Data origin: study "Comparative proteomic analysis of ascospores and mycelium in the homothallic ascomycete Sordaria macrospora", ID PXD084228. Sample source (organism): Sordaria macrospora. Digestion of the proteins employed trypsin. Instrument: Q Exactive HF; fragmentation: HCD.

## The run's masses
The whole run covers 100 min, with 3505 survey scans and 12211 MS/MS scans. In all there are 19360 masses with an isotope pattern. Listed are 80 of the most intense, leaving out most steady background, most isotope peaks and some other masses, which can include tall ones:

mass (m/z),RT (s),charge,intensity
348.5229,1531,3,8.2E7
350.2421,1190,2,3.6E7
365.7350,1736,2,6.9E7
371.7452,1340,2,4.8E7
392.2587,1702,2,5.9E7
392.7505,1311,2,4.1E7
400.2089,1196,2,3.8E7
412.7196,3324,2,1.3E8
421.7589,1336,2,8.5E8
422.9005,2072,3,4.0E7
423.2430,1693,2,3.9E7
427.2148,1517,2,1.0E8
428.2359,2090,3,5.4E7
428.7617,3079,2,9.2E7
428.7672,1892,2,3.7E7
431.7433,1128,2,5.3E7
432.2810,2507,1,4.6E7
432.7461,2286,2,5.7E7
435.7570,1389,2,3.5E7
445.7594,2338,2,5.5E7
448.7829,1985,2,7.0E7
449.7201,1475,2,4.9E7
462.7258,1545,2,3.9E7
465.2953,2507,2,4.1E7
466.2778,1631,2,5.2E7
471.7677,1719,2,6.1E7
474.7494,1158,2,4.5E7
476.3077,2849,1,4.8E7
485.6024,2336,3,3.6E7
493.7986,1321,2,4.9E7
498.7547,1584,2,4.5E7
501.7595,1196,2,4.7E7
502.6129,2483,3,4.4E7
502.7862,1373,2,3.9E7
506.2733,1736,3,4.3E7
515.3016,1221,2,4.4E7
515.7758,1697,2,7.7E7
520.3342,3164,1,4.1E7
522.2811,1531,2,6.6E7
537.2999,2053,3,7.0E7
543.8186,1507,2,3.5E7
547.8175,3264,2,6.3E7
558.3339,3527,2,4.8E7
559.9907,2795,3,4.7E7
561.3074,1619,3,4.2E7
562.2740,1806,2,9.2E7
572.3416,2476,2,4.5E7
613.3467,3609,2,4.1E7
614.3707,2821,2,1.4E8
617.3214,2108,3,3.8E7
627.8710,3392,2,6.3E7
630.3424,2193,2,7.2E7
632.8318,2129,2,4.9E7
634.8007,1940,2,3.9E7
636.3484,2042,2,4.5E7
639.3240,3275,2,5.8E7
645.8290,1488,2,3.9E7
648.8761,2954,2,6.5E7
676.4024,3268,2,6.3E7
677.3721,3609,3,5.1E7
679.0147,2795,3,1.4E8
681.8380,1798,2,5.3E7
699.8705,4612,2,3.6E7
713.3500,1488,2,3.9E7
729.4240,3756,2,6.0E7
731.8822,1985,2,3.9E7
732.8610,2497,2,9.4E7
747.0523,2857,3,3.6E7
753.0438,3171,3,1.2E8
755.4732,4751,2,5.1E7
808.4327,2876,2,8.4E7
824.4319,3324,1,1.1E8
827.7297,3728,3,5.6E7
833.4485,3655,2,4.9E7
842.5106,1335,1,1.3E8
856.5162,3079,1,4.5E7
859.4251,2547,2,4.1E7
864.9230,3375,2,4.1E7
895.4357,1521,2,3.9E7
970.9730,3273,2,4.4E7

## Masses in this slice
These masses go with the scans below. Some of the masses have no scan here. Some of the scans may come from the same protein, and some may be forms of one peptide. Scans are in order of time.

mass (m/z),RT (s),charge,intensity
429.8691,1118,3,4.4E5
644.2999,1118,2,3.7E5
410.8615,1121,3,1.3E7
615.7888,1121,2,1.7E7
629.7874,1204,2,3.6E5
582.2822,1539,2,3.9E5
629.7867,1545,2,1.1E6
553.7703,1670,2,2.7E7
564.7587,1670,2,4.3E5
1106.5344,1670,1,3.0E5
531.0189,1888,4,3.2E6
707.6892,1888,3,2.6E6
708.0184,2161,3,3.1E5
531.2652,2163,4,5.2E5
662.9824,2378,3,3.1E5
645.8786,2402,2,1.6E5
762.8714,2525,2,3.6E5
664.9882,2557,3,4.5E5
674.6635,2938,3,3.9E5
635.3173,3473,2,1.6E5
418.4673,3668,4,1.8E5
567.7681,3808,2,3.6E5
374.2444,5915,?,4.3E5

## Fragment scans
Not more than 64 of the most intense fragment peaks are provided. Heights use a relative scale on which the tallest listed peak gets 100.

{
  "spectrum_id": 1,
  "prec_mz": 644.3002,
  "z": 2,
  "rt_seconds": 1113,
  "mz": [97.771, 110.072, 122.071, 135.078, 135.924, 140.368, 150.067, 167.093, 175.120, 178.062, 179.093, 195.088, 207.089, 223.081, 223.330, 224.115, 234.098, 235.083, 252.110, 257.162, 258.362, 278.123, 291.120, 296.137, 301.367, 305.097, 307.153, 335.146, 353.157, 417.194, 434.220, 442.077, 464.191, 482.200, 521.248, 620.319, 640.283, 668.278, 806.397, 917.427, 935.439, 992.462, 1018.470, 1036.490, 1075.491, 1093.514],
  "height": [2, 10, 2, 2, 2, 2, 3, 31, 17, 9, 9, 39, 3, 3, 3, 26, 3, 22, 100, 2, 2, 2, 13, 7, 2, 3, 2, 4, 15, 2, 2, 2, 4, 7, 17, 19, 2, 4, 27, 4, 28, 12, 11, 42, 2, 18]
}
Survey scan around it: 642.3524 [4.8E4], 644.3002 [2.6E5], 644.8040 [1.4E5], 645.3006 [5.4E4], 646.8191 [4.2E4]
Interpretation: GH[Carbamidomethyl]TEWVSC[Carbamidomethyl]VR
Certainty: uncertain, 55%
Also possible: [Carbamidomethyl]-GHTEWVSC[Carbamidomethyl]VR (outside chance, 20%)
Fragment ions (best match):
imm. H 110.072
y1 175.120
a2 224.115
b2-18 234.098
b2 252.110
y2-17 257.162
internal H[Carbamidomethyl]T-18 278.123
internal H[Carbamidomethyl]T 296.137
b3-18 335.146
b3 353.157
y3-17 417.194
y3 434.220
b4-18 464.191
b4 482.200
y4 521.248
y5 620.319
a5 640.283
b5 668.278
y6 806.397
y7-18 917.427
y7 935.439
y8-18 1018.470
y8 1036.490

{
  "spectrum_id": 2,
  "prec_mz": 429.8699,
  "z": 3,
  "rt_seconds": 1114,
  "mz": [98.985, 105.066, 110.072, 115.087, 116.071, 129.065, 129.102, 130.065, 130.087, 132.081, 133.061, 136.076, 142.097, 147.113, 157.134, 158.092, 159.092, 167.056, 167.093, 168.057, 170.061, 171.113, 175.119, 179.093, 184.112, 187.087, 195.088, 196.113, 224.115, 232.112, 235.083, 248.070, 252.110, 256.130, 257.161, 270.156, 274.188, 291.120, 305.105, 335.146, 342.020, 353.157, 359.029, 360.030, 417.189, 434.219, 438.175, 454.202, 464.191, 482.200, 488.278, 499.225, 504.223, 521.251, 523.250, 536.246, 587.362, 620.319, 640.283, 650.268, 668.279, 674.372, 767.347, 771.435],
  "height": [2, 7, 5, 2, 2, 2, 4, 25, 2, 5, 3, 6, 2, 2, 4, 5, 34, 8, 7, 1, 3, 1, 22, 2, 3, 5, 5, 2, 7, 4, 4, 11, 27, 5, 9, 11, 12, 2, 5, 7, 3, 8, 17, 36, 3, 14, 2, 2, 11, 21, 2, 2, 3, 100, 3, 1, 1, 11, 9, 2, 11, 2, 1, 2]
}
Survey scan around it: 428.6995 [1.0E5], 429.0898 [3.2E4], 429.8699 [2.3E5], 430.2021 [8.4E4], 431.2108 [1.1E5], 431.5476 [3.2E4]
Interpretation: GH[Carbamidomethyl]TEWVSC[Carbamidomethyl]VR
Certainty: uncertain, 40%
Also possible: [Carbamidomethyl]-GHTEWVSC[Carbamidomethyl]VR (outside chance, 35%)
Fragment ions (best match):
imm. H 110.072
y1-17 158.092
imm. W 159.092
y1 175.119
a2 224.115
internal SC[Carbamidomethyl] 248.070
b2 252.110
y2-17 257.161
y2 274.188
b3-18 335.146
b3 353.157
y3-17 417.189
y3 434.219
a4 454.202
b4-18 464.191
b4 482.200
y4-17 504.223
y4 521.251
y5 620.319
a5 640.283
b5-18 650.268
b5 668.279
b6 767.347

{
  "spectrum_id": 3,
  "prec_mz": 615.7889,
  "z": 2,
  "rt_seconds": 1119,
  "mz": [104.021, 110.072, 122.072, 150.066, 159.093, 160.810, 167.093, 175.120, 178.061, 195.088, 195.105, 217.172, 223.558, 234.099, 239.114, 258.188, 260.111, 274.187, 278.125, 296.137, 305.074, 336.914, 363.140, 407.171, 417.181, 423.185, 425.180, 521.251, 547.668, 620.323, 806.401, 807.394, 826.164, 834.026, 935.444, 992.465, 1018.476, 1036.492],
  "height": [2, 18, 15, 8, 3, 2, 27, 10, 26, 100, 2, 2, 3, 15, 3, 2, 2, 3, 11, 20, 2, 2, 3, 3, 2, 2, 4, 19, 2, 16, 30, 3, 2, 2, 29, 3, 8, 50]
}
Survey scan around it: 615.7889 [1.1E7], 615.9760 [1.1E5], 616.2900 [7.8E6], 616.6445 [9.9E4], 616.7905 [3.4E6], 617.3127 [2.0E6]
Interpretation: GHTEWVSC[Carbamidomethyl]VR
Certainty: secure, 99%
Also possible: none
Fragment ions:
imm. H 110.072
imm. W 159.093
a2 167.093
y1 175.120
b2 195.088
internal HT 239.114
y2 274.187
b3-18 278.125
b3 296.137
b4-18 407.171
internal TEW 417.181
b4 425.180
y4 521.251
y5 620.323
y6 806.401
y7 935.444
y8-18 1018.476
y8 1036.492

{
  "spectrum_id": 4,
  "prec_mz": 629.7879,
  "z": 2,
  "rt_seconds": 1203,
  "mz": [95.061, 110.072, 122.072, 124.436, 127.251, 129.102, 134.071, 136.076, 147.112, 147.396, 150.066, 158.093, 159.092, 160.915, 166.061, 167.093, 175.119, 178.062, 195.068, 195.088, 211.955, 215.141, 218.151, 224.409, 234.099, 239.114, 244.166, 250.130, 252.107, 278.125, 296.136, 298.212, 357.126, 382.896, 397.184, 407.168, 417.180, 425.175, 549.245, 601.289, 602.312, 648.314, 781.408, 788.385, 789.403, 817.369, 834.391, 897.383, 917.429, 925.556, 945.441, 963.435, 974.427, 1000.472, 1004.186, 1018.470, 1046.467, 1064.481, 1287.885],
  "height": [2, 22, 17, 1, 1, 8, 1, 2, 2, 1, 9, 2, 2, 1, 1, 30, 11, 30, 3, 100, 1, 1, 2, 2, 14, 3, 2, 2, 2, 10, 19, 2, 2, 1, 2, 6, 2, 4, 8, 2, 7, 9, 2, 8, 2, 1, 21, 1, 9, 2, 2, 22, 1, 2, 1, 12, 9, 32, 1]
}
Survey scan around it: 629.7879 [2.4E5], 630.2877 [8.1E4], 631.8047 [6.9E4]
Compared with scan 3, the neutral mass is about 28.00 Da heavier. The peaks in common include scan 3's b2, b3, b4 and y1. Shifted by that mass: scan 3's y4 to 549.245, y5 to 648.314, y6 to 834.391, y7 to 963.435, y8 to 1064.481.
Interpretation: GHTEWVS[Formyl]C[Carbamidomethyl]VR
Certainty: probable, 90%
Also possible: none
Fragment ions:
imm. H 110.072
y1-17 158.093
imm. W 159.092
a2 167.093
y1 175.119
b2 195.088
internal HT 239.114
b3-18 278.125
b3 296.136
a4 397.184
b4-18 407.168
internal TEW 417.180
b4 425.175
y4 549.245
y5 648.314
y6-17 817.369
y6 834.391
y7 963.435
y8-18 1046.467
y8 1064.481

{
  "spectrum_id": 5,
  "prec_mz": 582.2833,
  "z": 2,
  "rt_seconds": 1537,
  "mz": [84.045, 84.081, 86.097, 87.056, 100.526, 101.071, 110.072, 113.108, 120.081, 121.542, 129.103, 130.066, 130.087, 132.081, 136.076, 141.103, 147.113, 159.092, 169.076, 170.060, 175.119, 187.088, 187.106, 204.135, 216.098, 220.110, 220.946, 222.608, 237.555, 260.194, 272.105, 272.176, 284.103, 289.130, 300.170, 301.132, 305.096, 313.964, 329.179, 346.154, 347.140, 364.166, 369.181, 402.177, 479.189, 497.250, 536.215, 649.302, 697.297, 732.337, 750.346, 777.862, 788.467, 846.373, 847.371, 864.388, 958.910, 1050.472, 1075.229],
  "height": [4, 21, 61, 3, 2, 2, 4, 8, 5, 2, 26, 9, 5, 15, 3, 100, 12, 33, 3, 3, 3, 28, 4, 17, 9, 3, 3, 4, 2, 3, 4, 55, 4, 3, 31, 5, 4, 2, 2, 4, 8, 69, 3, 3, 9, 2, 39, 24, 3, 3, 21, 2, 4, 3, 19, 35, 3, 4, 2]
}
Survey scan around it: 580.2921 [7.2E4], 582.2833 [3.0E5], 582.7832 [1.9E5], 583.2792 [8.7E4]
Interpretation: LWNTLGDC[Carbamidomethyl]K[Carbamidomethyl]
Certainty: favoured, 65%
Also possible: LWNTLGD[Carbamidomethyl]C[Carbamidomethyl]K (outside chance, 10%)
Fragment ions (best match):
imm. L/I 86.097
imm. N 87.056
imm. W 159.092
y1-17 187.106
y1 204.135
internal NT 216.098
a2 272.176
b2 300.170
internal WN 301.132
y2-18 346.154
y2-17 347.140
y2 364.166
internal WNT 402.177
y3 479.189
b4-18 497.250
y4 536.215
y5 649.302
y6-18 732.337
y6 750.346
y7-18 846.373
y7-17 847.371
y7 864.388
y8 1050.472

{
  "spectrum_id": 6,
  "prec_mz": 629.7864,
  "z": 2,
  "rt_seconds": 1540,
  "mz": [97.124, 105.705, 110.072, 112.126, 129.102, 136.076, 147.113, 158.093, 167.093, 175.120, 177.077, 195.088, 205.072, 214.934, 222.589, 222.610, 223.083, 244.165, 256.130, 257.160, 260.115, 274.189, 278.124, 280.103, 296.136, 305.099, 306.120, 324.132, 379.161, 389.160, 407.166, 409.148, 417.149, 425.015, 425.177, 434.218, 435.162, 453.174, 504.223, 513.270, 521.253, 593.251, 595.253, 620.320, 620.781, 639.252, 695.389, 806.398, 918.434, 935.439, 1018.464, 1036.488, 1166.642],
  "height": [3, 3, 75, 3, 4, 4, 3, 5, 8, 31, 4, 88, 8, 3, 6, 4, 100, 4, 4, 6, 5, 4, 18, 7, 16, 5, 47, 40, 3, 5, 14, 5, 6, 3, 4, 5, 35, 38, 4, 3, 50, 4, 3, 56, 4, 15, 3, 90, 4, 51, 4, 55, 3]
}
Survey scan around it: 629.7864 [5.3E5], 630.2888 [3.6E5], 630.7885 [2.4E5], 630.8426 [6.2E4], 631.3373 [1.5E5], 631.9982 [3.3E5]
Against scan 3, this peptide measures about 27.99 Da heavier. The peaks in common include that scan's y1, y2, y4, y5, y6, y7 and y8. Moved by the same mass: scan 3's b2 to 223.083, b3 to 324.132, b4 to 453.174.
Interpretation: [Formyl]-GHTEWVSC[Carbamidomethyl]VR
Certainty: probable, 90%
Also possible: none
Fragment ions:
imm. H 110.072
y1-17 158.093
y1 175.120
a2 195.088
b2-18 205.072
b2 223.083
y2-17 257.160
y2 274.189
a3 296.136
b3-18 306.120
b3 324.132
a4 425.177
y3 434.218
b4-18 435.162
b4 453.174
y4-17 504.223
y4 521.253
y5 620.320
prec-18^2+ 620.781
b5 639.252
y6 806.398
y7 935.439
y8 1036.488

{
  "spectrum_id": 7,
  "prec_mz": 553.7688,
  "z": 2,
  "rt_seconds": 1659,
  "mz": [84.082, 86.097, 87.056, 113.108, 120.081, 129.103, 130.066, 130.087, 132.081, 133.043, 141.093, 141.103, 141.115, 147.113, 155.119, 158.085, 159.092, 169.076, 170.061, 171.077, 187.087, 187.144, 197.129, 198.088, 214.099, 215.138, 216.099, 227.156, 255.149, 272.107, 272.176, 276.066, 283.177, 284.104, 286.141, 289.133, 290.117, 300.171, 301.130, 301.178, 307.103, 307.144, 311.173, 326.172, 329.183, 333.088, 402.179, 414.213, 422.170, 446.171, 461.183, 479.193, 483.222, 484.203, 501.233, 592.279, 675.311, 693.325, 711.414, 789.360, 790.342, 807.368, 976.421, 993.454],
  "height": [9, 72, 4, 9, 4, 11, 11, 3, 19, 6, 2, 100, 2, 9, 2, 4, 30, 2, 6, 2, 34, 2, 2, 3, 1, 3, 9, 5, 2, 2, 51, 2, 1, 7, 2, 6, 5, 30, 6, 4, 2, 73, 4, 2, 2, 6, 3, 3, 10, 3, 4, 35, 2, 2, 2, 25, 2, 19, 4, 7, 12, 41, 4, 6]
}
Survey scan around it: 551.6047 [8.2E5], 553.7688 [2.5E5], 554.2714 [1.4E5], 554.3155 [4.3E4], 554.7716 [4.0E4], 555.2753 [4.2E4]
Interpretation: LWNTLGDC[Carbamidomethyl]K
Certainty: secure, 99%
Also possible: none
Fragment ions:
imm. K-17 84.082
imm. L/I 86.097
imm. N 87.056
y1-18 129.103
y1-17 130.087
imm. C(cam) 133.043
y1 147.113
imm. W 159.092
internal TL-28 187.144
internal TL-18 197.129
internal NT-18 198.088
internal TL 215.138
internal NT 216.099
a2 272.176
internal DC[Carbamidomethyl] 276.066
internal LGD 286.141
y2-18 289.133
y2-17 290.117
b2 300.171
internal WN 301.130
y2 307.144
internal NTL-18 311.173
internal NTL 329.183
internal GDC[Carbamidomethyl] 333.088
internal WNT 402.179
b3 414.213
y3 422.170
internal LGDC[Carbamidomethyl] 446.171
y4-18 461.183
y4 479.193
y5 592.279
y6-18 675.311
y6 693.325
y7-18 789.360
y7-17 790.342
y7 807.368
y8-17 976.421
y8 993.454

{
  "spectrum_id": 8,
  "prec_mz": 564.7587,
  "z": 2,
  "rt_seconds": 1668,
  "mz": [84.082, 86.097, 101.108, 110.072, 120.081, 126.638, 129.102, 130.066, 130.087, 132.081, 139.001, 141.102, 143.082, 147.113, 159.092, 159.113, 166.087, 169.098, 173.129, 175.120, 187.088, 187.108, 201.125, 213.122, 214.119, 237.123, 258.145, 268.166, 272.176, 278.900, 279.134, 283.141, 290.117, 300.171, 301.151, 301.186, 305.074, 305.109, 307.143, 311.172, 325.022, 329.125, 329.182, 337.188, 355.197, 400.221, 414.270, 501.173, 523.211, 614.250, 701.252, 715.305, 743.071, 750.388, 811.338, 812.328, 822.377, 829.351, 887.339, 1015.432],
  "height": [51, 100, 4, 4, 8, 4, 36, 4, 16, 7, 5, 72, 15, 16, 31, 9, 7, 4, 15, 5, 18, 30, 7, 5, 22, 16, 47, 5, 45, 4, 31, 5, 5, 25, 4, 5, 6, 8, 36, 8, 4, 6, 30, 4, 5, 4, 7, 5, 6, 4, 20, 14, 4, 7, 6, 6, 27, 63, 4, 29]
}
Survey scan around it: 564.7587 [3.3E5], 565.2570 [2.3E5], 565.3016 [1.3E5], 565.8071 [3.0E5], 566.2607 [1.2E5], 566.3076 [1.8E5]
Compared with scan 7, this peptide measures about 21.98 Da heavier. Recurring here: scan 7's b2, y1 and y2. Moved by the same mass: scan 7's y4 to 501.173, y5 to 614.250, y6 to 715.305, y7 to 829.351, y8 to 1015.432.
Interpretation: LWNTLGDC[Carbamidomethyl]K + a sodium ion in place of a proton (+21.982 Da) (site open)
Certainty: probable, 90%
Also possible: none
Fragment ions:
imm. K-17 84.082
imm. L/I 86.097
imm. K 101.108
y1-18 129.102
y1-17 130.087
y1 147.113
imm. W 159.092
a2 272.176
y2-17 290.117
b2 300.171
y2 307.143
internal NTL-18 311.172
internal NTL 329.182
y4 501.173
y5 614.250
y6 715.305
y7-18 811.338
y7-17 812.328
b7 822.377
y7 829.351
y8 1015.432

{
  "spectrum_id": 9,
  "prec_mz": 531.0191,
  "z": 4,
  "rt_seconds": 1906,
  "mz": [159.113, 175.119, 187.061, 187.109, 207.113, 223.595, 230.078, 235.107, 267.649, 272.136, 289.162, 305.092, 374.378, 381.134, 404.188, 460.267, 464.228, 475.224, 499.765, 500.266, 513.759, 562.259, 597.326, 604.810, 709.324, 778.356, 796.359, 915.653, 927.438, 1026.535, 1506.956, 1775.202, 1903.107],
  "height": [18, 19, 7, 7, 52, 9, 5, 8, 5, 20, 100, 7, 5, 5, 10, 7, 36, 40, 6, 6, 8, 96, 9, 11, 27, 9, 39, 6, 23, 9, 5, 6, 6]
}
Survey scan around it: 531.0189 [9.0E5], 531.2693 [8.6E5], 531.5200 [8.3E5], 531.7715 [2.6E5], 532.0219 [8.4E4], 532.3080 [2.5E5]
Interpretation: RFVGHTNDVLSVSFSADNR
Certainty: secure, 99%
Also possible: none
Fragment ions:
internal SV-28 159.113
y1 175.119
internal SV 187.109
internal SF-28 207.113
internal ND 230.078
internal SF 235.107
y2-17 272.136
y2 289.162
y3 404.188
b4 460.267
b8^2+ 464.228
y4 475.224
b9^2+ 513.759
y5 562.259
b5 597.326
b11-18^2+ 604.810
y6 709.324
y7 796.359
b8 927.438

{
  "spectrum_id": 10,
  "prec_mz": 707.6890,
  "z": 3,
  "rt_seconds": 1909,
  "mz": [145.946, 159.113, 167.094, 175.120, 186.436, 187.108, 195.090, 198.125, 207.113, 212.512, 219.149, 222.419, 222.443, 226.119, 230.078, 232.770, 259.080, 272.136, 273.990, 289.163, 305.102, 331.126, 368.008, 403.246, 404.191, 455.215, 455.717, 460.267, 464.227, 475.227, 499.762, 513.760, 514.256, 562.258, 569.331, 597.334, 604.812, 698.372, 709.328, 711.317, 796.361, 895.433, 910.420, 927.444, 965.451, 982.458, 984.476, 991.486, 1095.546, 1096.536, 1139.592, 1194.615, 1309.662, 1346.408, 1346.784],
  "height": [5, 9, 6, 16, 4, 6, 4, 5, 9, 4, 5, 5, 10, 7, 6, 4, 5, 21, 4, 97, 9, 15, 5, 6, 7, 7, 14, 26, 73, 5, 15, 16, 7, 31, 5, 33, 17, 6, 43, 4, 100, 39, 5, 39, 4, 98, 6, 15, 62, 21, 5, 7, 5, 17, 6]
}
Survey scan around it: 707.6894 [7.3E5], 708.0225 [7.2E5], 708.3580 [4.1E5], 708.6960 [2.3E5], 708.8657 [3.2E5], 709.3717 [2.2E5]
Same neutral mass as scan 9, at another charge and at about the same time. The peaks in common include that scan's b9^2+, y1, y2, y3, y4, y5, y6 and y7.
Interpretation: RFVGHTNDVLSVSFSADNR
Certainty: secure, 99%
Also possible: none
Fragment ions:
internal SV-28 159.113
y1 175.120
internal SV 187.108
internal ND 230.078
y2-17 272.136
y2 289.163
internal TND 331.126
b3 403.246
y3 404.191
b8-18^2+ 455.215
b8-17^2+ 455.717
b4 460.267
b8^2+ 464.227
y4 475.227
b9^2+ 513.760
y5 562.258
a5 569.331
b5 597.334
b11-18^2+ 604.812
b6 698.372
y6 709.328
y7 796.361
y8 895.433
b8-17 910.420
b8 927.444
y9 982.458
y10 1095.546
b10 1139.592
y11 1194.615

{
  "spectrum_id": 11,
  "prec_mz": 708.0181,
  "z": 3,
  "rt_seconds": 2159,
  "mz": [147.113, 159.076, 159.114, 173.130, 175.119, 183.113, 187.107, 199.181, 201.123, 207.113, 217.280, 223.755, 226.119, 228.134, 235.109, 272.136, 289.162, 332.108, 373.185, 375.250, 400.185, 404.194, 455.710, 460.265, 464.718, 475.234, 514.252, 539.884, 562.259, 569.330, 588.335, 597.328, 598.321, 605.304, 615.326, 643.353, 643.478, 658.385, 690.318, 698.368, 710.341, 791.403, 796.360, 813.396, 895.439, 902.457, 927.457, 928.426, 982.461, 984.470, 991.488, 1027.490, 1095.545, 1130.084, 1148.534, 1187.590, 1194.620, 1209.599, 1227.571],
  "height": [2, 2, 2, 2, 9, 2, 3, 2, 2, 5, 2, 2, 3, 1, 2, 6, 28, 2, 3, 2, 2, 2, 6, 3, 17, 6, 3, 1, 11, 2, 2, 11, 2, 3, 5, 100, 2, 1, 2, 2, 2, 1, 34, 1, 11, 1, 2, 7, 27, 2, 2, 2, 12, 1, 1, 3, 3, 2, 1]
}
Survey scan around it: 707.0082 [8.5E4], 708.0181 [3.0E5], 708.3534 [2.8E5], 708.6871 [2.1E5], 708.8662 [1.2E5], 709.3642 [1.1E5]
Against scan 9, this peptide measures about 0.99 Da heavier. Recurring here: scan 9's b4, b5, y1, y2, y3, y4, y5 and y7. Moved by the same mass, divided by the ion's charge: scan 9's b8 to 928.426, b8^2+ to 464.718, b9^2+ to 514.252.
Interpretation: RFVGHTN[Deamidated]DVLSVSFSADNR
Certainty: secure, 98%
Also possible: none
Fragment ions:
internal SA 159.076
internal SV-28 159.114
internal LS-28 173.130
y1 175.119
internal LS-18 183.113
internal SV 187.107
internal LS 201.123
internal SF-28 207.113
internal SF 235.109
y2-17 272.136
y2 289.162
internal TN[Deamidated]D 332.108
a3 375.250
y3 404.194
b8-18^2+ 455.710
b4 460.265
b8^2+ 464.718
y4 475.234
b9^2+ 514.252
y5 562.259
a5 569.330
b5 597.328
b11-18^2+ 605.304
b6 698.368
y7 796.360
b7 813.396
y8 895.439
b8 928.426
y9 982.461
b9 1027.490
y10 1095.545
y11 1194.620
b11-18 1209.599

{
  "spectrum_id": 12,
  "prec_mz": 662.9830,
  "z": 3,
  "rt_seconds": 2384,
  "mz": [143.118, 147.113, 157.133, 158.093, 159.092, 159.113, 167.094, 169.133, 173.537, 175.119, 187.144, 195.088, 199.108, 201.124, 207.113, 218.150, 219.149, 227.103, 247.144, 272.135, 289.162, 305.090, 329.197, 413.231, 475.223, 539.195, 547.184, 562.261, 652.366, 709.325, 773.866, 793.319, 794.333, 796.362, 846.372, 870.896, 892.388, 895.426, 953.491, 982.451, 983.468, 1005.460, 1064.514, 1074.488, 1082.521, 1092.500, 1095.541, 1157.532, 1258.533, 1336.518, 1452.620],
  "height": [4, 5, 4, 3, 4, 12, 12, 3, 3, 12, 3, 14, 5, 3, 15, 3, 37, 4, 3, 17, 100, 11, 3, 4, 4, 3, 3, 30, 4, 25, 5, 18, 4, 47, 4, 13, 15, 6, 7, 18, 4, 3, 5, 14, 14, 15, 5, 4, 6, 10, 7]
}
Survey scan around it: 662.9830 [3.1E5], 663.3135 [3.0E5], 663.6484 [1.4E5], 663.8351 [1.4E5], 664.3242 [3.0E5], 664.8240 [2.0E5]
Relative to scan 10, this peptide measures about 134.12 Da lighter. Recurring here: that scan's y2, y4, y5, y6, y7, y8, y9 and y10. Moved by the same mass: scan 10's b8 to 793.319 (b7 here), b10 to 1005.460 (b9 here).
Interpretation: FVGHTNDVLSVSFSADNR + a sodium ion in place of a proton (+21.982 Da) (site open)
Certainty: probable, 90%
Also possible: none
Fragment ions:
y1-17 158.093
internal GH-28 167.094
y1 175.119
internal GH 195.088
internal LS 201.124
a2 219.149
b2 247.144
y2-17 272.135
y2 289.162
y4 475.223
y5 562.261
y6 709.325
y14^2+ 773.866
b7 793.319
y7 796.362
y16^2+ 870.896
b8 892.388
y8 895.426
y9 982.451
b9 1005.460
a10 1064.514
b10-18 1074.488
b10 1092.500
y10 1095.541

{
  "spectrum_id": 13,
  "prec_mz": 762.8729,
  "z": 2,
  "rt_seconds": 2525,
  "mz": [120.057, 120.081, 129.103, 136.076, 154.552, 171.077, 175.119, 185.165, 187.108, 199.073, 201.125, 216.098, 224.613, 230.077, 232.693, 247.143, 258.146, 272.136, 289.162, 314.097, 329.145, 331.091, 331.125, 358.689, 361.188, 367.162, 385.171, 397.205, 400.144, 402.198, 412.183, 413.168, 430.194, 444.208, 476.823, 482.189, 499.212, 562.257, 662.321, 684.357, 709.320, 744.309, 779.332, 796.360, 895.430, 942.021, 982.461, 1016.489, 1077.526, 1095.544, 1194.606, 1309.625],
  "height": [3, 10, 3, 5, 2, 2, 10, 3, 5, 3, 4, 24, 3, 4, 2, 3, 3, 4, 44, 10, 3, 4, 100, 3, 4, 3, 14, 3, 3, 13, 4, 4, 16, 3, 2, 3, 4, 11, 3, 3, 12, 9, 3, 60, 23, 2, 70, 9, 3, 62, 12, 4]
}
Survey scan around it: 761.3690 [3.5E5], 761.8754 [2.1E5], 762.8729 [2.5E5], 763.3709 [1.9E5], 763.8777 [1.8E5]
Compared with scan 10, this peptide measures about 596.31 Da lighter. Shared peaks include scan 10's y2, y5, y6, y7, y8, y9, y10 and y11. Shifted by that mass: that scan's b8 to 331.125 (b3 here).
Interpretation: TNDVLSVSFSADNR
Certainty: secure, 99%
Also possible: none
Fragment ions:
imm. F 120.081
y1 175.119
internal SV 187.108
b2-17 199.073
internal LS 201.125
b2 216.098
internal ND 230.077
y2-17 272.136
y2 289.162
b3-17 314.097
internal NDV 329.145
b3 331.125
a4 402.198
b4-18 412.183
b4-17 413.168
b4 430.194
y5 562.257
y6 709.320
y7-17 779.332
y7 796.360
y8 895.430
y9 982.461
y10-18 1077.526
y10 1095.544
y11 1194.606

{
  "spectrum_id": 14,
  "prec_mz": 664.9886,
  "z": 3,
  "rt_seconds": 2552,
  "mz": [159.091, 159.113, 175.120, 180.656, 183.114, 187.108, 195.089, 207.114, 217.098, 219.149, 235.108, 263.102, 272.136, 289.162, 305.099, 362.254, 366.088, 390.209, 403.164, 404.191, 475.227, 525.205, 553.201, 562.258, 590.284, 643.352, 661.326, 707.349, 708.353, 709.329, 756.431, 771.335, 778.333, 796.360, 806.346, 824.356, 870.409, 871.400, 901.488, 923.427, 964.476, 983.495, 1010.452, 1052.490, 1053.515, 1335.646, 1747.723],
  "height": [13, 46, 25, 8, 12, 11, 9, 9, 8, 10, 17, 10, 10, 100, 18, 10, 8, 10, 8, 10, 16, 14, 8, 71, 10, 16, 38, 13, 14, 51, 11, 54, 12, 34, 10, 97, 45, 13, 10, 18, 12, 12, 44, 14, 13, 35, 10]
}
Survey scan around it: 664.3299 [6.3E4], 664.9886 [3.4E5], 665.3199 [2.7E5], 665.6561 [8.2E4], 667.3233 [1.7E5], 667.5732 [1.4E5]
Relative to scan 12, the neutral mass is about 6.02 Da heavier. Shared peaks include that scan's y1, y2, y4, y5 and y6.
Interpretation: FVGHTNDVLSVS[Formyl]FSADNR
Certainty: probable, 90%
Also possible: none
Fragment ions:
internal SV-28 159.113
y1 175.120
internal SV 187.108
internal GH 195.089
internal FS-28 207.114
internal FS-18 217.098
a2 219.149
internal FS 235.108
internal S[Formyl]F 263.102
y2-17 272.136
y2 289.162
y3 404.191
y4 475.227
y5 562.258
b13-18^2+ 707.349
y6 709.329
b7 771.335
y7-18 806.346
y7 824.356
b8 870.409
y8 923.427
b9 983.495
y9 1010.452
b10-17 1053.515

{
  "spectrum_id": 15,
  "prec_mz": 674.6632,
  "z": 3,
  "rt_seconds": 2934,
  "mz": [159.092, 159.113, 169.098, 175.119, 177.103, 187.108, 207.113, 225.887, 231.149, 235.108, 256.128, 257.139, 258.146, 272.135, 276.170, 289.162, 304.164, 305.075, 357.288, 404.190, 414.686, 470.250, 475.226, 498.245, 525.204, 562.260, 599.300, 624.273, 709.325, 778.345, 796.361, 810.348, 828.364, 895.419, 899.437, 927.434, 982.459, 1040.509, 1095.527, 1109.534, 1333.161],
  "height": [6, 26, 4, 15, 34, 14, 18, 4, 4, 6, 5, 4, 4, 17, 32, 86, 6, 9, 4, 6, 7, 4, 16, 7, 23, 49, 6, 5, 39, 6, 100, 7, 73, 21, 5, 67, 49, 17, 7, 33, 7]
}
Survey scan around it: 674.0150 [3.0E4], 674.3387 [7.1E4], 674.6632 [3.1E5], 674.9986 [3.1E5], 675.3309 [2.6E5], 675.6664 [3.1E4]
Interpretation: [Carbamidomethyl]-FVGHTNDVLSVSFSADNR
Certainty: uncertain, 45%
Also possible: FVGH[Carbamidomethyl]TNDVLSVSFSADNR (outside chance, 30%)
Fragment ions (best match):
internal SV-28 159.113
internal SV-18 169.098
y1 175.119
a1 177.103
internal SV 187.108
internal SF-28 207.113
internal SF 235.108
y2-17 272.135
a2 276.170
y2 289.162
b2 304.164
y3 404.190
b7^2+ 414.686
a4 470.250
y4 475.226
b4 498.245
y5 562.260
b5 599.300
y6 709.325
y7-18 778.345
y7 796.361
b7-18 810.348
b7 828.364
y8 895.419
a8 899.437
b8 927.434
y9 982.459
b9 1040.509
b10-18 1109.534

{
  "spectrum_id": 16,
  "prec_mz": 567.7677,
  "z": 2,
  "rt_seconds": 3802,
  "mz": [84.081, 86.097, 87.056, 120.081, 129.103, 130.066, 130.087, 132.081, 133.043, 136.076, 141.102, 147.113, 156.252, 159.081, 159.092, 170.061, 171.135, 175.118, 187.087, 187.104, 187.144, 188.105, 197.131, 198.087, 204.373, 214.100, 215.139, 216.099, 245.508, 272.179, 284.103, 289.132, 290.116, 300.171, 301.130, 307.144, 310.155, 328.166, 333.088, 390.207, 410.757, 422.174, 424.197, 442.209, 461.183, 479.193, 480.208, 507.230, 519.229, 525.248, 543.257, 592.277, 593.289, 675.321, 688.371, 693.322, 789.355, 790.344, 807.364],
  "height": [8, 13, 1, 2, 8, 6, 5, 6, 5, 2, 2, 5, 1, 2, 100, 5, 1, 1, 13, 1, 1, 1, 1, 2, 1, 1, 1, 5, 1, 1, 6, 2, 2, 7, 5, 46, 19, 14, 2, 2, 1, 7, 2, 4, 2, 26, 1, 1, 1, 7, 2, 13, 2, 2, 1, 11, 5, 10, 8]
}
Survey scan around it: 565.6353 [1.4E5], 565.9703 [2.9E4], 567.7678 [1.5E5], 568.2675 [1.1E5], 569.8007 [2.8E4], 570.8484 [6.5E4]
Against scan 7, the neutral mass is about 28.00 Da heavier. Shared peaks include scan 7's y1, y2, y3, y4, y5, y6 and y7. Moved by the same mass: that scan's b2 to 328.166, b3 to 442.209.
Interpretation: [Formyl]-LWNTLGDC[Carbamidomethyl]K
Certainty: probable, 85%
Also possible: none
Fragment ions:
imm. K-17 84.081
imm. L/I 86.097
imm. N 87.056
y1-18 129.103
y1-17 130.087
imm. C(cam) 133.043
y1 147.113
imm. W 159.092
internal TL-28 187.144
internal NT-28 188.105
internal NT-18 198.087
internal TL 215.139
internal NT 216.099
y2-18 289.132
y2-17 290.116
a2 300.171
internal WN 301.130
y2 307.144
b2-18 310.155
b2 328.166
internal GDC[Carbamidomethyl] 333.088
y3 422.174
b3-18 424.197
b3 442.209
y4-18 461.183
y4 479.193
b4-18 525.248
b4 543.257
y5 592.277
y6 693.322
y7-18 789.355
y7-17 790.344
y7 807.364

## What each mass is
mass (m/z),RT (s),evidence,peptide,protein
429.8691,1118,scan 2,GH[Carbamidomethyl]TEWVSC[Carbamidomethyl]VR (only a guess),"Guanine nucleotide-binding protein subunit beta-like protein (A0A8S9A073), if the peptide is right"
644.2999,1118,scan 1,GH[Carbamidomethyl]TEWVSC[Carbamidomethyl]VR (uncertain),"Guanine nucleotide-binding protein subunit beta-like protein (A0A8S9A073), if the peptide is right"
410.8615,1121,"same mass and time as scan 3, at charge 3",GHTEWVSC[Carbamidomethyl]VR,Guanine nucleotide-binding protein subunit beta-like protein (A0A8S9A073)
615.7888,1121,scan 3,GHTEWVSC[Carbamidomethyl]VR,Guanine nucleotide-binding protein subunit beta-like protein (A0A8S9A073)
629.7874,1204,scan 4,GHTEWVS[Formyl]C[Carbamidomethyl]VR,Guanine nucleotide-binding protein subunit beta-like protein (A0A8S9A073)
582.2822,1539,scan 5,LWNTLGDC[Carbamidomethyl]K[Carbamidomethyl] (uncertain),"Guanine nucleotide-binding protein subunit beta-like protein (A0A8S9A073), if the peptide is right"
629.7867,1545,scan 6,[Formyl]-GHTEWVSC[Carbamidomethyl]VR,Guanine nucleotide-binding protein subunit beta-like protein (A0A8S9A073)
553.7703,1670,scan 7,LWNTLGDC[Carbamidomethyl]K,Guanine nucleotide-binding protein subunit beta-like protein (A0A8S9A073)
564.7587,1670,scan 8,LWNTLGDC[Carbamidomethyl]K + a sodium ion in place of a proton (+21.982 Da) (site open),Guanine nucleotide-binding protein subunit beta-like protein (A0A8S9A073)
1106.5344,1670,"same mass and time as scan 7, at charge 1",LWNTLGDC[Carbamidomethyl]K,Guanine nucleotide-binding protein subunit beta-like protein (A0A8S9A073)
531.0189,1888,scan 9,RFVGHTNDVLSVSFSADNR,Guanine nucleotide-binding protein subunit beta-like protein (A0A8S9A073)
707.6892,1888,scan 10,RFVGHTNDVLSVSFSADNR,Guanine nucleotide-binding protein subunit beta-like protein (A0A8S9A073)
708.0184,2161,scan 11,RFVGHTN[Deamidated]DVLSVSFSADNR,Guanine nucleotide-binding protein subunit beta-like protein (A0A8S9A073)
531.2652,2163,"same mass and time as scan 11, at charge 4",RFVGHTN[Deamidated]DVLSVSFSADNR,Guanine nucleotide-binding protein subunit beta-like protein (A0A8S9A073)
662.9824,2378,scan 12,"FVGHTNDVLSVSFSADNR plus a sodium ion in place of a proton (+21.982 Da), site not determined",Guanine nucleotide-binding protein subunit beta-like protein (A0A8S9A073)
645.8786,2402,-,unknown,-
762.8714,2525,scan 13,TNDVLSVSFSADNR,Guanine nucleotide-binding protein subunit beta-like protein (A0A8S9A073)
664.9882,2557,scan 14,FVGHTNDVLSVS[Formyl]FSADNR,Guanine nucleotide-binding protein subunit beta-like protein (A0A8S9A073)
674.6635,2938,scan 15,[Carbamidomethyl]-FVGHTNDVLSVSFSADNR (only a guess),"Guanine nucleotide-binding protein subunit beta-like protein (A0A8S9A073), if the peptide is right"
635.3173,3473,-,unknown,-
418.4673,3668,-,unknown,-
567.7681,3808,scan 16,[Formyl]-LWNTLGDC[Carbamidomethyl]K,Guanine nucleotide-binding protein subunit beta-like protein (A0A8S9A073)
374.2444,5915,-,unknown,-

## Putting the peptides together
- Scans 3, 4, 6, 7, 8, 9, 10, 11, 12, 13, 14 and 16: 5 peptides of Guanine nucleotide-binding protein subunit beta-like protein (SMACR_07639, A0A8S9A073). These scans cover residues 100-118, 131-139 and 146-155 of its 316 residues. Scans 1, 2, 5 and 15 may belong here too.